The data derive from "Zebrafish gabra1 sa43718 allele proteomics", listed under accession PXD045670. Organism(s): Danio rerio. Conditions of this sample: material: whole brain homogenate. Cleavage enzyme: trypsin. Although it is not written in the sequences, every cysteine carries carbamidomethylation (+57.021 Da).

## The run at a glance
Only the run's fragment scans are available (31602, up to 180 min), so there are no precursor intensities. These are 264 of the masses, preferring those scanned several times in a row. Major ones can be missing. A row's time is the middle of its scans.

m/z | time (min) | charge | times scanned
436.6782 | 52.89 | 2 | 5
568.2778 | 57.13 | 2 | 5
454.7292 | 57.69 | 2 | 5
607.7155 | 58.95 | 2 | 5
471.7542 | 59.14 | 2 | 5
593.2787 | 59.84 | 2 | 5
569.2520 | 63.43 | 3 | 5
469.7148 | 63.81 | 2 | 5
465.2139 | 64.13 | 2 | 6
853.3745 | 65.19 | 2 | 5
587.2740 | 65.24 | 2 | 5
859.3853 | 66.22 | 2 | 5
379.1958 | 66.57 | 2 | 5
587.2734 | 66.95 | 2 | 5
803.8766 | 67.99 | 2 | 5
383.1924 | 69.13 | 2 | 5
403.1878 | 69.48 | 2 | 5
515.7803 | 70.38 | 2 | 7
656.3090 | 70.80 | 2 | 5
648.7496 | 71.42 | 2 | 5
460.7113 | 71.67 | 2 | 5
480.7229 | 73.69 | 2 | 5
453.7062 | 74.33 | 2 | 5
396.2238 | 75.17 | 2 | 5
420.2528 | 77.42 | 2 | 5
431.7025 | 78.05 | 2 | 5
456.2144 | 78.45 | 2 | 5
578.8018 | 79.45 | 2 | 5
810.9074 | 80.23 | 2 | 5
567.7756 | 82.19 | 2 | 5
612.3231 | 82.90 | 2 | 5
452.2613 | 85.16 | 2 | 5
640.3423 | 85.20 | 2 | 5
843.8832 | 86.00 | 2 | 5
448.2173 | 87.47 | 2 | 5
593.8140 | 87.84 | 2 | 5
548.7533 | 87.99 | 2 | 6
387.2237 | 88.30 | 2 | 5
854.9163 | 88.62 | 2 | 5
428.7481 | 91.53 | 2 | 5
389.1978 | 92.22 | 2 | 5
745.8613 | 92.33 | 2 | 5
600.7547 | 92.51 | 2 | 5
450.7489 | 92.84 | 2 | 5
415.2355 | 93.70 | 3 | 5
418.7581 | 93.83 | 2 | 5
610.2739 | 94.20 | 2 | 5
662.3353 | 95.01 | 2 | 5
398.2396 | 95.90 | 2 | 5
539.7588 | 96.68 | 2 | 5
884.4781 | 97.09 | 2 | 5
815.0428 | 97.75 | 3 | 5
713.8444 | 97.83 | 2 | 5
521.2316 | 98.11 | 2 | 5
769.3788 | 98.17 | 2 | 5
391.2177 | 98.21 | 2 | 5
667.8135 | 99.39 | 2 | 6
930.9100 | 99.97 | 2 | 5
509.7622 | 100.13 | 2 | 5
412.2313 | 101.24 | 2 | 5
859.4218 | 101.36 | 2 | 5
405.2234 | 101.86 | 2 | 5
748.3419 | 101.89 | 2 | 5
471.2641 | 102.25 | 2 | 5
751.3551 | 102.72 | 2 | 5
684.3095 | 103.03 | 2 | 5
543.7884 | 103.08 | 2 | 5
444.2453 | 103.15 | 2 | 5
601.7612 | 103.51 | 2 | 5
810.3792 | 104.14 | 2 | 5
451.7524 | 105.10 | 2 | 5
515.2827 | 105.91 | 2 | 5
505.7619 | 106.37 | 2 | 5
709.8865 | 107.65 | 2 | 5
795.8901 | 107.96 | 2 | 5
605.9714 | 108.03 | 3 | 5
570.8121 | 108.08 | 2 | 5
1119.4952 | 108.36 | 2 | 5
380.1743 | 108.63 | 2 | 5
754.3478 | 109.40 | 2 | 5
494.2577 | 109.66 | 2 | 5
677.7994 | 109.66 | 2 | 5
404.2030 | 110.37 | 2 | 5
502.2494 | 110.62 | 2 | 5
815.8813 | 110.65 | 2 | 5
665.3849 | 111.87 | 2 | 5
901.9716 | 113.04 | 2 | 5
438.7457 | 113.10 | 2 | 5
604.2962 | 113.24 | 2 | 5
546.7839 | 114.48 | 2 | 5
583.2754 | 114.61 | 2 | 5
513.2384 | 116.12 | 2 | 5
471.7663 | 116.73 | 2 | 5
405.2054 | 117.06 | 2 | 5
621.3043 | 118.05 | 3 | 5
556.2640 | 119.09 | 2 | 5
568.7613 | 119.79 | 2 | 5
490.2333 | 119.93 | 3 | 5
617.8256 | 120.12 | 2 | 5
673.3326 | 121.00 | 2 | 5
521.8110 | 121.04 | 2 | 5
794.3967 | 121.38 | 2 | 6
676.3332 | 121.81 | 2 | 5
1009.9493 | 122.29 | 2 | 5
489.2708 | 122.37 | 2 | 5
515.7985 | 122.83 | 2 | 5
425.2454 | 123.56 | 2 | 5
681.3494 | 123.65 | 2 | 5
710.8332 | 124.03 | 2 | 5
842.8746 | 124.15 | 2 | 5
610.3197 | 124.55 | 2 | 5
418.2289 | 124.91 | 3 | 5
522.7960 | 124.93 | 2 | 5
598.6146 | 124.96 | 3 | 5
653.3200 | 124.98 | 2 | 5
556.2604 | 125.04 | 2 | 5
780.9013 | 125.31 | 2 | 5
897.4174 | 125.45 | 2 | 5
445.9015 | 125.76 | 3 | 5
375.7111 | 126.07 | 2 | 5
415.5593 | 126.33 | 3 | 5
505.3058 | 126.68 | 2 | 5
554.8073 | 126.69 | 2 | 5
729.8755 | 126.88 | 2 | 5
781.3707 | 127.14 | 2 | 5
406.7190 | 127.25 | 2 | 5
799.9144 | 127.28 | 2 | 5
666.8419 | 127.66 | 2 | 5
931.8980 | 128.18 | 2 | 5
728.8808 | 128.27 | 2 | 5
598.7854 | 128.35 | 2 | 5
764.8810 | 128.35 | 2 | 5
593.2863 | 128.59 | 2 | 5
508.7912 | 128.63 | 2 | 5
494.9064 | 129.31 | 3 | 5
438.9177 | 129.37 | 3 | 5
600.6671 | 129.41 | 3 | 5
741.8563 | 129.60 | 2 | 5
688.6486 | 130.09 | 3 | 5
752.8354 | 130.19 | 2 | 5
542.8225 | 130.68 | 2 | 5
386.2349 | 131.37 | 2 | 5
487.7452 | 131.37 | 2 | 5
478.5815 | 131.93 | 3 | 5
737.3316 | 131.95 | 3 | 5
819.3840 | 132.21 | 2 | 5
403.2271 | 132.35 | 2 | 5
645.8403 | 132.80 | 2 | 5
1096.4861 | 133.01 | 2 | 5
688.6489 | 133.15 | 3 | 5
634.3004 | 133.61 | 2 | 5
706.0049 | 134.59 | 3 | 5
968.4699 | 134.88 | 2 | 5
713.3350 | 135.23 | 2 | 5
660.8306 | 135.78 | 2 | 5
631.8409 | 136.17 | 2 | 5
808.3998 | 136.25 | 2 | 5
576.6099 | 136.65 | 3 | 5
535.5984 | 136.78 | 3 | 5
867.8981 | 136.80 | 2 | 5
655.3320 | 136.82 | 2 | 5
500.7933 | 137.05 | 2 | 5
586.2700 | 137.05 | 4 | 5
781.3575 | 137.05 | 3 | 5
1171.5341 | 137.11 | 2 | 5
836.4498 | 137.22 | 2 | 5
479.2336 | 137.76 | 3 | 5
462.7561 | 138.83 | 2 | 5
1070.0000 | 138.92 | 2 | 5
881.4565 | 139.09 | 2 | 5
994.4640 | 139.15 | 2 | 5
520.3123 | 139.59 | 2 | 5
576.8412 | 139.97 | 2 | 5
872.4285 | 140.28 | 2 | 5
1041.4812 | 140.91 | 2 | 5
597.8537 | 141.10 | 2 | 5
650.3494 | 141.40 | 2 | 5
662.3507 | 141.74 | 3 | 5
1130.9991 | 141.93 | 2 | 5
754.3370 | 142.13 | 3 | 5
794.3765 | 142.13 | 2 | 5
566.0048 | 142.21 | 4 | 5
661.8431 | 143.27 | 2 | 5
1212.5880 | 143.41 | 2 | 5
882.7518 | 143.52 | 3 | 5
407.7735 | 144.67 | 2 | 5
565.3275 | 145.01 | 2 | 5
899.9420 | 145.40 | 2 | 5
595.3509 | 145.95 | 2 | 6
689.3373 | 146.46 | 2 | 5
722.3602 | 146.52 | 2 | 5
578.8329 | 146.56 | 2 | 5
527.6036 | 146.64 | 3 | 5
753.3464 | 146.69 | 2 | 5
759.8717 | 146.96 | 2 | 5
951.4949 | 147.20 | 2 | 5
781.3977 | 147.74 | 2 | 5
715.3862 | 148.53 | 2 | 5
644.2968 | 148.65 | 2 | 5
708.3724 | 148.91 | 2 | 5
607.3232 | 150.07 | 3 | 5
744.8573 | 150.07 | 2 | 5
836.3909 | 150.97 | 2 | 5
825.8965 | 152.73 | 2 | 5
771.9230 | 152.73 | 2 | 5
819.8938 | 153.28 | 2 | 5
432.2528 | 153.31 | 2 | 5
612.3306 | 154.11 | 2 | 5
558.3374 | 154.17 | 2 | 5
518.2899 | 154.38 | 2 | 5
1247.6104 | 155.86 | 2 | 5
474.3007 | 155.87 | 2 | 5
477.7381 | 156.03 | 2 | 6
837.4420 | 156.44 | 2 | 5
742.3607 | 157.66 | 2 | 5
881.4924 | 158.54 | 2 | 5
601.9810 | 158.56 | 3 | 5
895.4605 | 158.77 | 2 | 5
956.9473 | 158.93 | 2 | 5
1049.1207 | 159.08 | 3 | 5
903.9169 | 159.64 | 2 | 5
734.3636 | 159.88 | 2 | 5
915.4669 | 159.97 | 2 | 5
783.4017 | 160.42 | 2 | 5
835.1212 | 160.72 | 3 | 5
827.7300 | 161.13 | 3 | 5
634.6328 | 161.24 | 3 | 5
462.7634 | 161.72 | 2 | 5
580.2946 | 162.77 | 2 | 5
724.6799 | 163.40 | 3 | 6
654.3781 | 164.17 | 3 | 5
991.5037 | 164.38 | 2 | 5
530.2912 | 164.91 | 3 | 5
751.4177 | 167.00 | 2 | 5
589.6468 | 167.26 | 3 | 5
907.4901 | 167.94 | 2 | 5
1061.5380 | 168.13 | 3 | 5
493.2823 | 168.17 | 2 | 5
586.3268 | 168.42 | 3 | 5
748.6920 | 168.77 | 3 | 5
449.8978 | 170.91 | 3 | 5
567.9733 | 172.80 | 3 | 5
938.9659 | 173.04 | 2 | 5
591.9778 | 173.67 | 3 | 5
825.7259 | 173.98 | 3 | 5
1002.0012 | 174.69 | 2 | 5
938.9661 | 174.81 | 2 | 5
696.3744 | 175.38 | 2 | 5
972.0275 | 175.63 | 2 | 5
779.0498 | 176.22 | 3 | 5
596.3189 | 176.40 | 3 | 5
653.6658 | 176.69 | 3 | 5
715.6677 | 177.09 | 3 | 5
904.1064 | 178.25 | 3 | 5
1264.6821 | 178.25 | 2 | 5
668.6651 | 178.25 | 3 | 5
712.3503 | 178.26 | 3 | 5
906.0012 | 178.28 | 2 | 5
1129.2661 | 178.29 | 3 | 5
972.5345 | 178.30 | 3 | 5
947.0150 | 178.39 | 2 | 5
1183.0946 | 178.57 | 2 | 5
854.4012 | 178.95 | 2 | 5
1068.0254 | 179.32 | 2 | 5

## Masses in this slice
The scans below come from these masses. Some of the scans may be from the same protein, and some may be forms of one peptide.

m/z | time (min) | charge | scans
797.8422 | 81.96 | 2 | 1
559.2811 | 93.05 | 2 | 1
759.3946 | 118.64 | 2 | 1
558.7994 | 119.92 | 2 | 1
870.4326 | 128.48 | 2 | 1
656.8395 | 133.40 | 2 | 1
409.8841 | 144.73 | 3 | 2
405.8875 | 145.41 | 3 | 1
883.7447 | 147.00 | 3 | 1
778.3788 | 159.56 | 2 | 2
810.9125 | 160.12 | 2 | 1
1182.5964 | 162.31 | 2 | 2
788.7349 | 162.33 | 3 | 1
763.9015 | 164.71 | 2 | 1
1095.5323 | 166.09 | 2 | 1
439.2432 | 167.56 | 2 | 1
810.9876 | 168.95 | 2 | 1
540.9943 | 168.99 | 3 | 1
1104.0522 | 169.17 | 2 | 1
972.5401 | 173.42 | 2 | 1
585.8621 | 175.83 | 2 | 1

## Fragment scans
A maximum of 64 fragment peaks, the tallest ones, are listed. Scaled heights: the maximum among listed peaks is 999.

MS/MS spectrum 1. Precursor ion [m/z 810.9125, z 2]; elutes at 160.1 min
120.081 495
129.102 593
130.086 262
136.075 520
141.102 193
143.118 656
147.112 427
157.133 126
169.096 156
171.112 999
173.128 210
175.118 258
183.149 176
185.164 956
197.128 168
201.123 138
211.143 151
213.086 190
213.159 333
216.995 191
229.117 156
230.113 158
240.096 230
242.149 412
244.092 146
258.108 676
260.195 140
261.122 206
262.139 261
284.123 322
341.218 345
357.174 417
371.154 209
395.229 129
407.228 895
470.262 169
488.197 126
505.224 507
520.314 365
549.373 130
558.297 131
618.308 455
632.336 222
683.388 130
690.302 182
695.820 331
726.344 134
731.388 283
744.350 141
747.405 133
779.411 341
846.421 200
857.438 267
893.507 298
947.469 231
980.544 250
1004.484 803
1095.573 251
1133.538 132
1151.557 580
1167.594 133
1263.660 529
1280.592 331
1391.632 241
Candidate: VIQEFGTDILNEDK (99%)
Peak annotations: 120.081 [imm F] | 129.102 [y1-H2O] | 130.086 [y1-NH3] | 147.112 [y1] | 185.164 [a2] | 213.159 [b2] | 262.139 [y2] | 341.218 [b3] | 357.174 [LNE internal] | 470.262 [b4] | 488.197 [y4-NH3] | 505.224 [y4] | 618.308 [y5] | 695.820 [y12-H2O++] | 731.388 [y6] | 846.421 [y7] | 947.469 [y8] | 1004.484 [y9] | 1133.538 [y10-H2O] | 1151.557 [y10] | 1280.592 [y11] | 1391.632 [y12-NH3]

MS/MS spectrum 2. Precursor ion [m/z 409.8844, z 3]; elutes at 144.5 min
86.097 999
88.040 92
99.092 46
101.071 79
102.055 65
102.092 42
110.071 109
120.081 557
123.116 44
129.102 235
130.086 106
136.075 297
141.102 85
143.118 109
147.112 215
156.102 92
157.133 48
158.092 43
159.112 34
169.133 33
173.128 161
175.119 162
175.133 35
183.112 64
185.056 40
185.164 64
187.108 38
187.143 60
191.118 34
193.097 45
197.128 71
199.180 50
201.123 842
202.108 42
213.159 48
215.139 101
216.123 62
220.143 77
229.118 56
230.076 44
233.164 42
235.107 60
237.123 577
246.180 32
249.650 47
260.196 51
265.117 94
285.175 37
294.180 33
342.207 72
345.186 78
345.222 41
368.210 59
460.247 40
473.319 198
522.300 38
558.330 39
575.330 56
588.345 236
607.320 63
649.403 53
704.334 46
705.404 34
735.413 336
Candidate: DITYFDGLRK (99%)
Peak annotations: 86.097 [imm L/I] | 88.040 [a1] | 120.081 [imm F] | 129.102 [y1-H2O] | 130.086 [y1-NH3] | 136.075 [imm Y] | 147.112 [y1] | 187.143 [IT-CO internal] | 197.128 [IT-H2O internal] | 201.123 [a2] | 215.139 [IT internal] | 229.118 [b2] | 237.123 [TY-CO internal] | 265.117 [TY internal] | 368.210 [y6++] | 473.319 [y4] | 588.345 [y5] | 735.413 [y6]

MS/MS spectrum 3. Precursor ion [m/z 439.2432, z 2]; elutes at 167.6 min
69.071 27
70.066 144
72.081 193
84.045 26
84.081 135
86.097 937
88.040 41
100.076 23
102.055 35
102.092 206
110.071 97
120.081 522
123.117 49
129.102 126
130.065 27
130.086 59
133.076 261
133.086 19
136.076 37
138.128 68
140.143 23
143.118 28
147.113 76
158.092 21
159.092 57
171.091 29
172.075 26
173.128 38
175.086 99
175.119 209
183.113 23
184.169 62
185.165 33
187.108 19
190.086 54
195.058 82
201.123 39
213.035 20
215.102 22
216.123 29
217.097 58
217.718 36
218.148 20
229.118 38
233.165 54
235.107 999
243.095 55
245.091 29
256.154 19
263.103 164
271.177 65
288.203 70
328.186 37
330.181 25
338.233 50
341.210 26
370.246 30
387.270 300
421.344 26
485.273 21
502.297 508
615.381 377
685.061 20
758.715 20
Candidate: DFIDVLR (99%)
Peak annotations: 72.081 [imm V] | 86.097 [imm L/I] | 88.040 [a1] | 120.081 [imm F] | 158.092 [y1-NH3] | 175.119 [y1] | 187.108 [DV-CO internal] | 201.123 [ID-CO internal] | 215.102 [DV internal] | 229.118 [ID internal] | 235.107 [a2] | 245.091 [b2-H2O] | 263.103 [b2] | 271.177 [y2-NH3] | 288.203 [y2] | 328.186 [IDV internal] | 370.246 [y3-NH3] | 387.270 [y3] | 485.273 [y4-NH3] | 502.297 [y4] | 615.381 [y5]

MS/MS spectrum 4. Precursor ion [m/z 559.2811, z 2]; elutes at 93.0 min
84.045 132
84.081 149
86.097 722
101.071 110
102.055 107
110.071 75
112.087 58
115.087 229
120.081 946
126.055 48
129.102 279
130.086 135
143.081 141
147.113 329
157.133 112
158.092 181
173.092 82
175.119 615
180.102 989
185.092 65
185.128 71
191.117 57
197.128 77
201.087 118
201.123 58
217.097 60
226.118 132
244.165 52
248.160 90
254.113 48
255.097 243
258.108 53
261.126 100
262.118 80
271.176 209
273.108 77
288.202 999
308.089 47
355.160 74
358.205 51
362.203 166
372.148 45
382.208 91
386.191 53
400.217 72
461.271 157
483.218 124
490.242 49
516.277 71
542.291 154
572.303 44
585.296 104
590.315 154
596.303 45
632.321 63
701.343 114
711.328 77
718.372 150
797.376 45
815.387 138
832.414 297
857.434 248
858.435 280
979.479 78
Candidate: IM[Oxidation]PQEQIDK (90%)
Peak annotations: 84.045 [imm E-H2O] | 84.081 [imm K-NH3] | 86.097 [imm L/I] | 101.071 [imm Q] | 102.055 [imm E] | 129.102 [y1-H2O] | 130.086 [y1-NH3] | 147.113 [y1] | 197.128 [b2-CH4SO] | 261.126 [b2] | 632.321 [y5] | 857.434 [y7]

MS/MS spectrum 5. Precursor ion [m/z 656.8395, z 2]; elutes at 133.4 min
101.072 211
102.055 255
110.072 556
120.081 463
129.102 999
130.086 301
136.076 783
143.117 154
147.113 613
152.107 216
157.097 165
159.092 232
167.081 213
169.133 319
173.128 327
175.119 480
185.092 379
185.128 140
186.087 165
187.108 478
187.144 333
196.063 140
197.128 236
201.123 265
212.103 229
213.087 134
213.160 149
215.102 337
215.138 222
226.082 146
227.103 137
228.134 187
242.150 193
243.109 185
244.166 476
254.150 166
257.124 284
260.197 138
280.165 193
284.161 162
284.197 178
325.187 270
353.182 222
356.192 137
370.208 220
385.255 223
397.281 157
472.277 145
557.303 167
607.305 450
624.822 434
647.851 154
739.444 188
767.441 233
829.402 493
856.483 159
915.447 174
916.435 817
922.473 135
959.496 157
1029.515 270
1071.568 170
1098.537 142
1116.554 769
Candidate: VPSLSGEEEPLR (99%)
Peak annotations: 102.055 [imm E] | 169.133 [a2] | 175.119 [y1] | 197.128 [b2] | 284.161 [b3] | 385.255 [y3] | 607.305 [y11++] | 829.402 [y7] | 916.435 [y8] | 1029.515 [y9] | 1098.537 [y10-H2O] | 1116.554 [y10]

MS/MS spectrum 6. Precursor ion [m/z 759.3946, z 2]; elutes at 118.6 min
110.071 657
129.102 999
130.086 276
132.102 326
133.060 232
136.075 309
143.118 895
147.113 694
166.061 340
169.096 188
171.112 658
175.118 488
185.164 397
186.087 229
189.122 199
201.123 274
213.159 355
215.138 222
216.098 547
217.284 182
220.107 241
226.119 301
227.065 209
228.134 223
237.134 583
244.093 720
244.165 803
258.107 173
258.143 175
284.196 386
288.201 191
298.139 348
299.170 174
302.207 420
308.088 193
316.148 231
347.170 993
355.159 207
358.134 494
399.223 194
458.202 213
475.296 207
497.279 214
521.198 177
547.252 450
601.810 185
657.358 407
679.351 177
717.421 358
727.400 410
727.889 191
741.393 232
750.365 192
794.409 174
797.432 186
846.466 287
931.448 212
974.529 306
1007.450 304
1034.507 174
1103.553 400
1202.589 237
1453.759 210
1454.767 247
Candidate: VSEVEQELETARK (99%)
Peak annotations: 129.102 [y1-H2O] | 130.086 [y1-NH3] | 147.113 [y1] | 169.096 [b2-H2O] | 298.139 [b3-H2O] | 316.148 [b3] | 475.296 [y4] | 601.810 [y10++] | 717.421 [y6] | 846.466 [y7] | 974.529 [y8] | 1103.553 [y9]

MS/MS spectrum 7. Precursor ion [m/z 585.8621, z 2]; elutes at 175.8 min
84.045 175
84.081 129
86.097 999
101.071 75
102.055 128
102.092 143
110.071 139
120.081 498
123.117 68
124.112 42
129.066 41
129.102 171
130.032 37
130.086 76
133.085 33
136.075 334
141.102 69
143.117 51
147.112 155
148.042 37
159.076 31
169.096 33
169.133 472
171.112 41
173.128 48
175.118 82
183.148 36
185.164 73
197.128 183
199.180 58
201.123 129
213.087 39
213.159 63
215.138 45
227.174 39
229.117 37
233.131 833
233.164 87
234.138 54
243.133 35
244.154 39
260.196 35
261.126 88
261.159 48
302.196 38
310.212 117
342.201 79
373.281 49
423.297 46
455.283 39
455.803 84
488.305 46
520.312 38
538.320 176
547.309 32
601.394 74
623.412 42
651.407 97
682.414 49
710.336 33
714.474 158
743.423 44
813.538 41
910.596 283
Candidate: M[Oxidation]LPVILDLLK (99%)
Peak annotations: 84.081 [imm K-NH3] | 86.097 [imm L/I] | 129.102 [y1-H2O] | 130.086 [y1-NH3] | 147.112 [y1] | 197.128 [b2-CH4SO] | 233.131 [a2] | 260.196 [y2] | 261.126 [b2] | 310.212 [LPV internal] | 342.201 [ILD internal] | 373.281 [y3] | 423.297 [LPVI internal] | 455.283 [ILDL internal] | 455.803 [y8++] | 488.305 [y4] | 538.320 [PVILD internal] | 601.394 [y5] | 651.407 [PVILDL internal] | 714.474 [y6] | 813.538 [y7] | 910.596 [y8]

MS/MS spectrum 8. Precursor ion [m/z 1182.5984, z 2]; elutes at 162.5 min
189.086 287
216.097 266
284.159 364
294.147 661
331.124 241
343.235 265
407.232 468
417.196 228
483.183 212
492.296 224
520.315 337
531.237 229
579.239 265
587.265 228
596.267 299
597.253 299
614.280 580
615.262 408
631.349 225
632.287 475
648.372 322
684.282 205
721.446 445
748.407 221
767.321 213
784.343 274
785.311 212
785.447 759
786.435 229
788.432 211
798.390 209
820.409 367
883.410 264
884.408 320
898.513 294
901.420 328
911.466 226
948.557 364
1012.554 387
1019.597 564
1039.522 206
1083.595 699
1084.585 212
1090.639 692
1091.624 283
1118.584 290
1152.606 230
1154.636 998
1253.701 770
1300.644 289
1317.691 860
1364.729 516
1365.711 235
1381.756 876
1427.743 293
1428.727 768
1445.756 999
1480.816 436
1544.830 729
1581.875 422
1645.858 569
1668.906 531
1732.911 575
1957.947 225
Candidate: STLDNTSTVQYAANIHQLLM[Oxidation]K (99%)
Peak annotations: 189.086 [b2] | 216.097 [NT internal] | 284.159 [b3-H2O] | 294.147 [y2] | 331.124 [DNT internal] | 343.235 [y3-CH4SO] | 407.232 [y3] | 417.196 [b4] | 520.315 [y4] | 531.237 [b5] | 614.280 [b6-H2O] | 615.262 [b6-NH3] | 631.349 [y5-NH3] | 632.287 [b6] | 648.372 [y5] | 898.513 [y7] | 901.420 [b9-H2O] | 948.557 [y8-CH4SO] | 1012.554 [y8] | 1019.597 [y9-CH4SO] | 1083.595 [y9] | 1090.639 [y10-CH4SO] | 1154.636 [y10] | 1253.701 [y11-CH4SO] | 1317.691 [y11] | 1381.756 [y12-CH4SO] | 1428.727 [y12-NH3] | 1445.756 [y12] | 1480.816 [y13-CH4SO] | 1544.830 [y13] | 1581.875 [y14-CH4SO] | 1645.858 [y14] | 1668.906 [y15-CH4SO] | 1732.911 [y15] | 1957.947 [b18]

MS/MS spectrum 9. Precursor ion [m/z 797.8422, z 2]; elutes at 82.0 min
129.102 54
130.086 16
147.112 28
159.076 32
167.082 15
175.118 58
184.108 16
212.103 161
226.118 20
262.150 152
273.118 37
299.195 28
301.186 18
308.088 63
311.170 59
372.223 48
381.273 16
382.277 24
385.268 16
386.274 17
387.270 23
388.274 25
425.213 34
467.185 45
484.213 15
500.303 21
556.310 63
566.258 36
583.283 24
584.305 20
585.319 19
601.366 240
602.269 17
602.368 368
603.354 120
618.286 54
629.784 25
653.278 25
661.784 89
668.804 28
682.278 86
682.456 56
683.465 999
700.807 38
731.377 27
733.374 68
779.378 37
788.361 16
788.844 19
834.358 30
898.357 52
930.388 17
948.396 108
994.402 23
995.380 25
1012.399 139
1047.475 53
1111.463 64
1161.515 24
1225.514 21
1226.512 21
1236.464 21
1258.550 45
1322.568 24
Candidate: TGNPNVNTDGTM[Oxidation]DSR (99%)
Peak annotations: 159.076 [b2] | 175.118 [y1] | 262.150 [y2] | 273.118 [b3] | 311.170 [PNV internal] | 425.213 [NPNV internal] | 467.185 [b5-NH3] | 484.213 [b5] | 566.258 [b6-NH3] | 583.283 [b6] | 618.286 [y6-CH4SO] | 629.784 [y12-CH4SO++] | 653.278 [y12-NH3++] | 661.784 [y12++] | 682.278 [y6] | 788.844 [prec-H2O++] | 834.358 [y8-CH4SO] | 898.357 [y8] | 948.396 [y9-CH4SO] | 995.380 [y9-NH3] | 1012.399 [y9] | 1047.475 [y10-CH4SO] | 1111.463 [y10] | 1161.515 [y11-CH4SO] | 1225.514 [y11] | 1226.512 [y11 M+1] | 1322.568 [y12]

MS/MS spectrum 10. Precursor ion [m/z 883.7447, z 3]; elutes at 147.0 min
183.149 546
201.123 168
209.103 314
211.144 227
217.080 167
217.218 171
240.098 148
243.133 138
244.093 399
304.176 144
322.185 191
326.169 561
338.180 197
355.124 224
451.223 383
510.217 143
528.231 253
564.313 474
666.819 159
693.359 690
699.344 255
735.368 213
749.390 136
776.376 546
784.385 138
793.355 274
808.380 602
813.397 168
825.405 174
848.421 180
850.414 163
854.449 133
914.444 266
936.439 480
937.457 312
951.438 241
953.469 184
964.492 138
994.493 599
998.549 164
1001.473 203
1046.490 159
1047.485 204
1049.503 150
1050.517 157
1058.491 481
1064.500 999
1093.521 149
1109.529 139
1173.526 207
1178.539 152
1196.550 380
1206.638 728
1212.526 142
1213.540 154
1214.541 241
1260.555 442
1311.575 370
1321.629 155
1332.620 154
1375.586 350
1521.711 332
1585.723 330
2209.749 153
Candidate: HAIELEDQQPLDSDGSTNTM[Oxidation]LYR (99%)
Peak annotations: 183.149 [PL-CO internal] | 209.103 [b2] | 211.144 [PL internal] | 243.133 [IE internal] | 244.093 [DQ internal] | 304.176 [b3-H2O] | 322.185 [b3] | 326.169 [PLD internal] | 338.180 [y2] | 451.223 [b4] | 528.231 [PLDSD internal] | 564.313 [b5] | 693.359 [b6] | 699.344 [y5] | 749.390 [y6-CH4SO] | 793.355 [y14++] | 808.380 [b7] | 813.397 [y6] | 914.444 [y7] | 936.439 [b8] | 994.493 [y9-CH4SO] | 1001.473 [y8] | 1046.490 [b9-H2O] | 1047.485 [b9-NH3] | 1058.491 [y9] | 1064.500 [b9] | 1173.526 [y10] | 1196.550 [y11-CH4SO] | 1212.526 [y21-NH3++] | 1260.555 [y11] | 1311.575 [y12-CH4SO] | 1375.586 [y12] | 1521.711 [y14-CH4SO] | 1585.723 [y14]

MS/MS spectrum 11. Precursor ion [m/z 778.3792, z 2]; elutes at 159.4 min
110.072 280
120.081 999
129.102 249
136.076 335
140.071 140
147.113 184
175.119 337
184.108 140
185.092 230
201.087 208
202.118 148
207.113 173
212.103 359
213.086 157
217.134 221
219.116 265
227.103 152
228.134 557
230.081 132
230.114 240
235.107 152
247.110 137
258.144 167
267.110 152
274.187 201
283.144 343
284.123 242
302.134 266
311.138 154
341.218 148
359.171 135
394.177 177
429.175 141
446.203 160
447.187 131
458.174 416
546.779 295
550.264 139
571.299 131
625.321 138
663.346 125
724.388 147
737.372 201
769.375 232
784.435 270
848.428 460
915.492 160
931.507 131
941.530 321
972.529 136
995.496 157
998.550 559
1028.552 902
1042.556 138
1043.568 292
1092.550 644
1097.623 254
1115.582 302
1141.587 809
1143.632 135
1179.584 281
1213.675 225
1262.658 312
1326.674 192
Candidate: QTFSPFGQIM[Oxidation]EVR (99%)
Peak annotations: 120.081 [imm F] | 175.119 [y1] | 202.118 [a2] | 212.103 [b2-H2O] | 213.086 [b2-NH3] | 230.114 [b2] | 274.187 [y2] | 359.171 [b3-H2O] | 446.203 [b4-H2O] | 447.187 [b4-NH3] | 546.779 [y9++] | 550.264 [y4] | 663.346 [y5] | 769.375 [prec-H2O++] | 784.435 [y7-CH4SO] | 848.428 [y7] | 995.496 [y8] | 1028.552 [y9-CH4SO] | 1092.550 [y9] | 1115.582 [y10-CH4SO] | 1179.584 [y10] | 1262.658 [y11-CH4SO]

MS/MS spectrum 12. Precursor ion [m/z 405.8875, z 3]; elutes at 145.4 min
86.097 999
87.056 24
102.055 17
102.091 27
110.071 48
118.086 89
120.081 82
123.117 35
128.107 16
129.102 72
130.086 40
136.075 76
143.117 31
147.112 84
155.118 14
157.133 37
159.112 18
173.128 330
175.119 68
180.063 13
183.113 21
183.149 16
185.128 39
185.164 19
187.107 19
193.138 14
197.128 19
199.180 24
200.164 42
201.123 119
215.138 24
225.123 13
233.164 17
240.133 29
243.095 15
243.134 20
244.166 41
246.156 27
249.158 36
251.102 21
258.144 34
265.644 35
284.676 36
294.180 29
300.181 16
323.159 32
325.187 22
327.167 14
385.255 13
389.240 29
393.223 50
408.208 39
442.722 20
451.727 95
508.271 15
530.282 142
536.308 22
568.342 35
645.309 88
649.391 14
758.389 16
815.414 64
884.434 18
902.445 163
Candidate: ISLSGIDHFAR (99%)
Peak annotations: 86.097 [imm L/I] | 110.071 [imm H] | 120.081 [imm F] | 173.128 [a2] | 175.119 [y1] | 183.113 [b2-H2O] | 201.123 [b2] | 240.133 [LSG-H2O internal] | 246.156 [y2] | 258.144 [LSG internal] | 265.644 [y4++] | 323.159 [y5++] | 393.223 [y3] | 408.208 [y7++] | 442.722 [y8-H2O++] | 451.727 [y8++] | 508.271 [y9++] | 530.282 [y4] | 645.309 [y5] | 758.389 [y6] | 815.414 [y7] | 884.434 [y8-H2O] | 902.445 [y8]

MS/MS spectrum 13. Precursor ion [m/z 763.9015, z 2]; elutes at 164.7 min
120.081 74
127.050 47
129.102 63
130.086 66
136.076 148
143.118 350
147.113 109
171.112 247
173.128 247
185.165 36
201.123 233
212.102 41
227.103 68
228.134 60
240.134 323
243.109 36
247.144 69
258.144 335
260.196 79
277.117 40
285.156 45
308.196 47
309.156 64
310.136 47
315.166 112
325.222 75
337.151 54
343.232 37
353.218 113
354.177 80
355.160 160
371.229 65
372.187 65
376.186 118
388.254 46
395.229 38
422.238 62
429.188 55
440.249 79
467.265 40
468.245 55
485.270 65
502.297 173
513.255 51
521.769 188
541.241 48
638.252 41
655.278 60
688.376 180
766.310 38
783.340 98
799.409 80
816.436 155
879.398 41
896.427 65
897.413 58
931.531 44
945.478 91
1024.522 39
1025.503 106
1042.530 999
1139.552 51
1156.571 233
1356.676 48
Candidate: GISLNPEQWNQLK (99%)
Peak annotations: 129.102 [y1-H2O] | 130.086 [y1-NH3] | 143.118 [a2] | 147.113 [y1] | 171.112 [b2] | 173.128 [IS-CO internal] | 201.123 [IS internal] | 212.102 [NP internal] | 227.103 [PE internal] | 228.134 [LN internal] | 240.134 [b3-H2O] | 243.109 [NQ internal] | 258.144 [b3] | 260.196 [y2] | 315.166 [SLN internal] | 337.151 [PEQ-H2O internal] | 343.232 [a4] | 353.218 [b4-H2O] | 355.160 [PEQ internal] | 371.229 [b4] | 388.254 [y3] | 429.188 [QWN internal] | 467.265 [b5-H2O] | 468.245 [b5-NH3] | 485.270 [b5] | 502.297 [y4] | 513.255 [y8-NH3++] | 521.769 [y8++] | 541.241 [PEQW internal] | 655.278 [PEQWN internal] | 688.376 [y5] | 783.340 [PEQWNQ internal] | 799.409 [y6-NH3] | 816.436 [y6] | 945.478 [y7] | 1024.522 [y8-H2O] | 1025.503 [b9] | 1042.530 [y8] | 1139.552 [b10] | 1156.571 [y9] | 1356.676 [y11]

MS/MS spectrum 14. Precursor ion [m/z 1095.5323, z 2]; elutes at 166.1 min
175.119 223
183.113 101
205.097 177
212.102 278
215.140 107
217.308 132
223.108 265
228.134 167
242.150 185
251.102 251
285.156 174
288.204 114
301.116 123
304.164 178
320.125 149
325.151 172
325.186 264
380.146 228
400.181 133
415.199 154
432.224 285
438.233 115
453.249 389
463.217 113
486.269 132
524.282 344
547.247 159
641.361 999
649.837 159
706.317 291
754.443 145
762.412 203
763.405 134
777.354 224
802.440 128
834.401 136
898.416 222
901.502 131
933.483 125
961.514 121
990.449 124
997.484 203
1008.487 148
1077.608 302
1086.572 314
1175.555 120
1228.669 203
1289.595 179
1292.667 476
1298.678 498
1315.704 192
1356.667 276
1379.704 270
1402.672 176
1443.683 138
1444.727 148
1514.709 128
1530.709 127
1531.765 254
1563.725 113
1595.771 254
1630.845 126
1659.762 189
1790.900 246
Candidate: FGVQVTDSPYVVASM[Oxidation]GIM[Oxidation]TR (90%)
Peak annotations: 175.119 [y1] | 205.097 [b2] | 285.156 [GVQ internal] | 304.164 [b3] | 415.199 [b4-NH3] | 432.224 [b4] | 834.401 [b8] | 898.416 [y8] | 933.483 [y9-CH4SO] | 997.484 [y9] | 1175.555 [b11-H2O] | 1292.667 [b12] | 1356.667 [y12] | 1379.704 [y13-CH4SO] | 1443.683 [y13] | 1595.771 [y15-CH4SO] | 1659.762 [y15]

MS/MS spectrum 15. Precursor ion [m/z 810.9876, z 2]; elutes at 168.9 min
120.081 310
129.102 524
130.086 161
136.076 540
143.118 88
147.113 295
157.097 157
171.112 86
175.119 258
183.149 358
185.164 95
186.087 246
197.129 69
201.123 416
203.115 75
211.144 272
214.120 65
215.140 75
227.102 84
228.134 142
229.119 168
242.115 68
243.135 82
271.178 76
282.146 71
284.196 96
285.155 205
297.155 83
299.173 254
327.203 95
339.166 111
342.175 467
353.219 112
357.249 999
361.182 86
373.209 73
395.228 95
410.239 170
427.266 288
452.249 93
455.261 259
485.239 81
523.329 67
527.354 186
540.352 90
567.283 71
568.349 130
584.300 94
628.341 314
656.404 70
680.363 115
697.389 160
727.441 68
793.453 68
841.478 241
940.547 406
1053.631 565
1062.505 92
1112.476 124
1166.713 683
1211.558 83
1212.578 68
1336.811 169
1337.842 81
Candidate: GVQGIIIVNAEGIPIK (99%)
Peak annotations: 129.102 [a2] | 130.086 [y1-NH3] | 143.118 [GI-CO internal] | 147.113 [y1] | 157.097 [b2] | 171.112 [GI internal] | 183.149 [IP-CO internal] | 186.087 [QG internal] | 211.144 [IP internal] | 214.120 [VN internal] | 228.134 [VQ internal] | 284.196 [GII internal] | 285.155 [b3] | 299.173 [QGI internal] | 327.203 [IVN internal] | 342.175 [b4] | 357.249 [y3] | 427.266 [a5] | 455.261 [b5] | 527.354 [y5] | 540.352 [a6] | 568.349 [b6] | 727.441 [y7] | 841.478 [y8] | 940.547 [y9] | 1053.631 [y10] | 1166.713 [y11] | 1336.811 [y13]

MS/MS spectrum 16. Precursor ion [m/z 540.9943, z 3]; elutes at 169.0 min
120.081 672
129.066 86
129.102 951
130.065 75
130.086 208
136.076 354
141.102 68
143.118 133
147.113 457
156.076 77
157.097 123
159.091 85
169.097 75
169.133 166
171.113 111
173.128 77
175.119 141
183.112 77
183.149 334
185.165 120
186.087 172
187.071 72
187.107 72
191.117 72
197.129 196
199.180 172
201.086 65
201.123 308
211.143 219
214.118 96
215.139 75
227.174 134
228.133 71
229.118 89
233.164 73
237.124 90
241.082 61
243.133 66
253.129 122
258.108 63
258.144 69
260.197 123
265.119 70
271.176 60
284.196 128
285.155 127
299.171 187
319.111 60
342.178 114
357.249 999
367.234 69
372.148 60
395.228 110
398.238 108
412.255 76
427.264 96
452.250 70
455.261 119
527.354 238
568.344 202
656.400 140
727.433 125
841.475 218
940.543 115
Same neutral mass as scan 15, in a different charge state and at about the same time. Recurring here: that scan's b5, b6, y1, y3, y5, y7, y8 and y9.
Candidate: GVQGIIIVNAEGIPIK (99%)
Peak annotations: 129.102 [a2] | 130.086 [y1-NH3] | 143.118 [GI-CO internal] | 147.113 [y1] | 157.097 [b2] | 171.113 [GI internal] | 183.149 [IP-CO internal] | 186.087 [QG internal] | 187.071 [EG internal] | 199.180 [II-CO internal] | 201.086 [AE internal] | 211.143 [IP internal] | 214.118 [VN internal] | 227.174 [II internal] | 228.133 [VQ internal] | 258.108 [AEG internal] | 260.197 [y2] | 284.196 [GII internal] | 285.155 [b3] | 299.171 [QGI internal] | 342.178 [b4] | 357.249 [y3] | 372.148 [NAEG internal] | 398.238 [VQGI internal] | 412.255 [QGII internal] | 427.264 [a5] | 455.261 [b5] | 527.354 [y5] | 568.344 [b6] | 656.400 [y6] | 727.433 [y7] | 841.475 [y8] | 940.543 [y9]

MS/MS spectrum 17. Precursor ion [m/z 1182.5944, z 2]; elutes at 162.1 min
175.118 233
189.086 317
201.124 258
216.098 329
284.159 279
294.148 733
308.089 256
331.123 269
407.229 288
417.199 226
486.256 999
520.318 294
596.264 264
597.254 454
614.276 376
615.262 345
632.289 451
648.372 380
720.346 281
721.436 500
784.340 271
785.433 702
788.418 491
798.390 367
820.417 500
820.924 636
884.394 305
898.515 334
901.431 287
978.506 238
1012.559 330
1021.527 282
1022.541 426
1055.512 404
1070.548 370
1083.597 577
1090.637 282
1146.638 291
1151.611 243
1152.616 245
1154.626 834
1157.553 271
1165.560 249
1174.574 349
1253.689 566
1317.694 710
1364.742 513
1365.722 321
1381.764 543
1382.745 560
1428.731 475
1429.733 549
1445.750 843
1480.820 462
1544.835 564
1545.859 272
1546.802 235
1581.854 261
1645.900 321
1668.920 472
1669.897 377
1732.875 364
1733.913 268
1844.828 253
The same precursor as scan 8 and at about the same time. Shared peaks include scan 8's y7, y8, y9, y10, y11, y12, y13 and y15.
Candidate: STLDNTSTVQYAANIHQLLM[Oxidation]K (99%)
Peak annotations: 189.086 [b2] | 284.159 [b3-H2O] | 294.148 [y2] | 331.123 [DNT internal] | 407.229 [y3] | 417.199 [b4] | 520.318 [y4] | 614.276 [b6-H2O] | 615.262 [b6-NH3] | 632.289 [b6] | 648.372 [y5] | 721.436 [y6-CH4SO] | 785.433 [y6] | 898.515 [y7] | 901.431 [b9-H2O] | 1012.559 [y8] | 1083.597 [y9] | 1090.637 [y10-CH4SO] | 1154.626 [y10] | 1317.694 [y11] | 1381.764 [y12-CH4SO] | 1428.731 [y12-NH3] | 1429.733 [y12-NH3 M+1] | 1445.750 [y12] | 1480.820 [y13-CH4SO] | 1544.835 [y13] | 1645.900 [y14] | 1732.875 [y15]

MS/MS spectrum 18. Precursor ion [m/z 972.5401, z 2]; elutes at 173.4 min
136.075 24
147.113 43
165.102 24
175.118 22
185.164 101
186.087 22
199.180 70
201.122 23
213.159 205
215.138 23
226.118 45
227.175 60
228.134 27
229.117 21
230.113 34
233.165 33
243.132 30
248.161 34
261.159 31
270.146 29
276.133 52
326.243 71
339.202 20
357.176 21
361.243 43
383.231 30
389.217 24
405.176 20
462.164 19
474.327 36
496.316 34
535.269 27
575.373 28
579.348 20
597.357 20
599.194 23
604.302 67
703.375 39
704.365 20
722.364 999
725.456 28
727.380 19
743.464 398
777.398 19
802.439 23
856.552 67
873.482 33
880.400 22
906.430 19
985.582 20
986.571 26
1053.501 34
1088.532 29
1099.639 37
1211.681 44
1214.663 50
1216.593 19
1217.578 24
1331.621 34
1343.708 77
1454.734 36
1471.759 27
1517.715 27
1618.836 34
Candidate: VLIFQEDNEIPATLLTK (99%)
Peak annotations: 147.113 [y1] | 185.164 [a2] | 213.159 [b2] | 248.161 [y2] | 270.146 [PAT internal] | 326.243 [b3] | 357.176 [NEI internal] | 361.243 [y3] | 383.231 [IPAT internal] | 389.217 [IFQ internal] | 405.176 [FQE internal] | 474.327 [y4] | 496.316 [PATLL internal] | 575.373 [y5] | 597.357 [PATLLT internal] | 725.456 [y7-H2O] | 727.380 [y13-H2O++] | 743.464 [y7] | 856.552 [y8] | 985.582 [y9] | 1088.532 [b9] | 1099.639 [y10] | 1214.663 [y11] | 1343.708 [y12] | 1454.734 [y13-NH3] | 1471.759 [y13] | 1618.836 [y14]

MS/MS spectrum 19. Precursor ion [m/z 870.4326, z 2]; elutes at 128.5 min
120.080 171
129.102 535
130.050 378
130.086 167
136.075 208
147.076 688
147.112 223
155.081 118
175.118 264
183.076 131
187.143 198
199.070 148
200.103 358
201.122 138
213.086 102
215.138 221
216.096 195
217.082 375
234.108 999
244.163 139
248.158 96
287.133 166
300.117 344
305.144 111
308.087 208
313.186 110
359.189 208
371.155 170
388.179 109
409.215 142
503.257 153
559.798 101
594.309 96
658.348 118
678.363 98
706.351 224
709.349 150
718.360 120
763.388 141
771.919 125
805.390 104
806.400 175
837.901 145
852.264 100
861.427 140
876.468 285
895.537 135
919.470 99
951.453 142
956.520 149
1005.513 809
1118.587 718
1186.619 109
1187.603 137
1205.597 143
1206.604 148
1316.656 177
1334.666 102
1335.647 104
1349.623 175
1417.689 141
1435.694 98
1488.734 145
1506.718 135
Candidate: AQLQQHGLEISETASQ (99%)
Peak annotations: 130.050 [y1-NH3] | 147.076 [y1] | 183.076 [b2-NH3] | 200.103 [b2] | 201.122 [IS internal] | 216.096 [y2-H2O] | 217.082 [y2-NH3] | 234.108 [y2] | 287.133 [y3-H2O] | 305.144 [y3] | 313.186 [b3] | 388.179 [y4-H2O] | 503.257 [b9++] | 559.798 [b10++] | 594.309 [b11-H2O++] | 678.363 [a6] | 706.351 [b6] | 709.349 [b13-H2O++] | 718.360 [b13++] | 763.388 [b7] | 861.427 [prec-H2O++] | 876.468 [b8] | 1005.513 [b9] | 1118.587 [b10] | 1187.603 [b11-H2O] | 1316.656 [b12-H2O] | 1334.666 [b12] | 1417.689 [b13-H2O] | 1435.694 [b13] | 1488.734 [b14-H2O]

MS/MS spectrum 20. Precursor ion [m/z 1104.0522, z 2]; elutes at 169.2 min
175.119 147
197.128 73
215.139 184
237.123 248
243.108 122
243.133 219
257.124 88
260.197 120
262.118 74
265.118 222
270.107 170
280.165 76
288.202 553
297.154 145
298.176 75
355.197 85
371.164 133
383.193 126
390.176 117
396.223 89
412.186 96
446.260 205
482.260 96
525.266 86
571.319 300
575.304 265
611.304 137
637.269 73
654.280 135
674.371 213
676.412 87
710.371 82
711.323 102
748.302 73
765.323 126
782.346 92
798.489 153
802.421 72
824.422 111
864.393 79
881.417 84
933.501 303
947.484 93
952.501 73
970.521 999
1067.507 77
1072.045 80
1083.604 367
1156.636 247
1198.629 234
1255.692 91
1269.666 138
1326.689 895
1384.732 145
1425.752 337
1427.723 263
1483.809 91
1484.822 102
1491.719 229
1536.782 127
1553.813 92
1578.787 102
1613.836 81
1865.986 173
Candidate: TYFNQQVGADLPAQVEGELK (99%)
Peak annotations: 237.123 [a2] | 243.108 [NQ internal] | 257.124 [QQ internal] | 260.197 [y2] | 262.118 [FN internal] | 265.118 [b2] | 297.154 [PAQ internal] | 371.164 [NQQ internal] | 390.176 [FNQ internal] | 396.223 [PAQV internal] | 412.186 [b3] | 446.260 [y4] | 525.266 [PAQVE internal] | 575.304 [y5] | 674.371 [y6] | 765.323 [b6-NH3] | 782.346 [b6] | 864.393 [b7-NH3] | 881.417 [b7] | 952.501 [y9-H2O] | 970.521 [y9] | 1083.604 [y10] | 1198.629 [y11] | 1269.666 [y12] | 1326.689 [y13] | 1425.752 [y14] | 1536.782 [y15-NH3] | 1553.813 [y15]
Probably co-isolated: EIVPGDIVEVSVGDKVPADIR (2+, m/z 1104.10): 175.119 [y1] | 243.133 [b2] | 288.202 [y2] | 571.319 [y5] | 611.304 [b6] | 1156.636 [y11] | 1255.692 [y12] | 1384.732 [y13] | 1483.809 [y14] | 1865.986 [y18]

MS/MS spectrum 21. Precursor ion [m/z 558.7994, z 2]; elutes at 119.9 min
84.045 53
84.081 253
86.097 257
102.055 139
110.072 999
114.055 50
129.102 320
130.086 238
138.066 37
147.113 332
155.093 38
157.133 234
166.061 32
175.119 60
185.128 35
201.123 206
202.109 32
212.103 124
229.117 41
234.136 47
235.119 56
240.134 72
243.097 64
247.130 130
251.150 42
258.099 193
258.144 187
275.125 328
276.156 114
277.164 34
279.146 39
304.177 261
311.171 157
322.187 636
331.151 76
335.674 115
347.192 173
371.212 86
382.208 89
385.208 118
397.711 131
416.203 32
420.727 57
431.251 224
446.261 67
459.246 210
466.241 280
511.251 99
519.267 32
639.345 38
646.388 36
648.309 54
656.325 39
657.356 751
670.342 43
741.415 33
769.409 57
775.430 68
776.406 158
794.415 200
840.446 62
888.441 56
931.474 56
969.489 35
Candidate: [Acetyl]-AEVEETIKR (90%)
Peak annotations: 84.045 [imm E-H2O] | 84.081 [imm K-NH3] | 86.097 [imm L/I] | 102.055 [imm E] | 114.055 [b1] | 175.119 [y1] | 243.097 [b2] | 646.388 [y5] | 775.430 [y6]

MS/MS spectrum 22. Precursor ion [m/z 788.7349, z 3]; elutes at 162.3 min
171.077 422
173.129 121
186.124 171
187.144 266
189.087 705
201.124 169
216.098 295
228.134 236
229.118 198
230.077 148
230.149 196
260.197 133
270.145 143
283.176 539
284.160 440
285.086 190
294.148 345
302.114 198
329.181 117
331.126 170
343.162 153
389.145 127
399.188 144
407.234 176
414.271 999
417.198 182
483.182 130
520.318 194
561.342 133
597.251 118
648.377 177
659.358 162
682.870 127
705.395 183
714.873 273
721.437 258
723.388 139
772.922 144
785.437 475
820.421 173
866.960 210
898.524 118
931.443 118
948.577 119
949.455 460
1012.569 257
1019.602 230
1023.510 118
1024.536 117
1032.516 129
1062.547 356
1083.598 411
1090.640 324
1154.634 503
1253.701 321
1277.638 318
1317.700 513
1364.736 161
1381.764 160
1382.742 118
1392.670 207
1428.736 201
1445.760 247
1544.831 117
Same neutral mass as scan 8, in a different charge state and at about the same time. Recurring here: scan 8's y5, y7, y8, y9, y10, y11, y12 and y13.
Candidate: STLDNTSTVQYAANIHQLLM[Oxidation]K (99%)
Peak annotations: 171.077 [b2-H2O] | 173.129 [TV-CO internal] | 189.087 [b2] | 201.124 [TV internal] | 216.098 [NT internal] | 228.134 [VQ internal] | 229.118 [LD internal] | 230.077 [DN internal] | 230.149 [y2-CH4SO] | 284.160 [b3-H2O] | 294.148 [y2] | 329.181 [TVQ internal] | 331.126 [DNT internal] | 343.162 [LDN internal] | 399.188 [b4-H2O] | 407.234 [y3] | 417.198 [b4] | 520.318 [y4] | 648.377 [y5] | 659.358 [y11++] | 714.873 [y12-NH3++] | 721.437 [y6-CH4SO] | 723.388 [y12++] | 772.922 [y13++] | 785.437 [y6] | 866.960 [y15++] | 898.524 [y7] | 1012.569 [y8] | 1019.602 [y9-CH4SO] | 1023.510 [y18-NH3++] | 1083.598 [y9] | 1090.640 [y10-CH4SO] | 1154.634 [y10] | 1253.701 [y11-CH4SO] | 1317.700 [y11] | 1381.764 [y12-CH4SO] | 1428.736 [y12-NH3] | 1445.760 [y12] | 1544.831 [y13]

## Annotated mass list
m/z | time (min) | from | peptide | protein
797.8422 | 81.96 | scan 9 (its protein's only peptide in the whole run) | TGNPNVNTDGTM[Oxidation]DSR | ache (rests on one peptide)
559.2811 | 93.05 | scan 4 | IM[Oxidation]PQEQIDK | cavin2a
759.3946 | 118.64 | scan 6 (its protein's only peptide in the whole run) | VSEVEQELETARK | ppfia2 (rests on one peptide)
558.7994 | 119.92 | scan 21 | [Acetyl]-AEVEETIKR | dynlrb1
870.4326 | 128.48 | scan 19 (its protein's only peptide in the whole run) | AQLQQHGLEISETASQ | usf2 (rests on one peptide)
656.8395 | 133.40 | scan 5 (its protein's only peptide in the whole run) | VPSLSGEEEPLR | iqsec1a (rests on one peptide)
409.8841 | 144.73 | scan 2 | DITYFDGLRK | pkp3a
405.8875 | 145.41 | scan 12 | ISLSGIDHFAR | clstn1
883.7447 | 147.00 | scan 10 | HAIELEDQQPLDSDGSTNTM[Oxidation]LYR | aldh4a1
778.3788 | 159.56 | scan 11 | QTFSPFGQIM[Oxidation]EVR | tia1
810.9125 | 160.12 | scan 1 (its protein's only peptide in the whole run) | VIQEFGTDILNEDK | coasy (rests on one peptide)
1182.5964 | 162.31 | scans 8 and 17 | STLDNTSTVQYAANIHQLLM[Oxidation]K | dynlrb1
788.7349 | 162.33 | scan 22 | STLDNTSTVQYAANIHQLLM[Oxidation]K | dynlrb1
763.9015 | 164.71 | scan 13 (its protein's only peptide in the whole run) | GISLNPEQWNQLK | sub1a (rests on one peptide)
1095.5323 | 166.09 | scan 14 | FGVQVTDSPYVVASM[Oxidation]GIM[Oxidation]TR | pck2
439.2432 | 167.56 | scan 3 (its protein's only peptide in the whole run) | DFIDVLR | rrp15 (rests on one peptide)
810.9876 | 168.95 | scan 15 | GVQGIIIVNAEGIPIK | dynlrb1
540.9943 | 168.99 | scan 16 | GVQGIIIVNAEGIPIK | dynlrb1
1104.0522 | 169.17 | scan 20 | TYFNQQVGADLPAQVEGELK | pck2
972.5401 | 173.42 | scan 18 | VLIFQEDNEIPATLLTK | cavin2a
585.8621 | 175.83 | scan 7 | M[Oxidation]LPVILDLLK | pkp3a

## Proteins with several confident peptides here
- Scans 2 and 7: 2 peptides of Plakophilin-3a isoform X1 (pkp3a, A0AC58IUL9). These scans cover residues 725-734 and 807-816 of its 869 residues.
- Scans 4 and 18: 2 peptides of Caveolae-associated protein 2a isoform X1 (cavin2a, A0AC58GDR8). These scans cover residues 175-191 and 299-307 of its 466 residues.
- Scans 8, 15, 16, 17, 21 and 22: 3 peptides of Dynein light chain roadblock (dynlrb1, Q7ZUX8). These scans cover residues 2-10 and 16-52 of its 96 residues.
- Scans 14 and 20: 2 peptides of phosphoenolpyruvate carboxykinase (GTP) (pck2, Q6P3H6). These scans cover residues 165-184 and 609-628 of its 636 residues.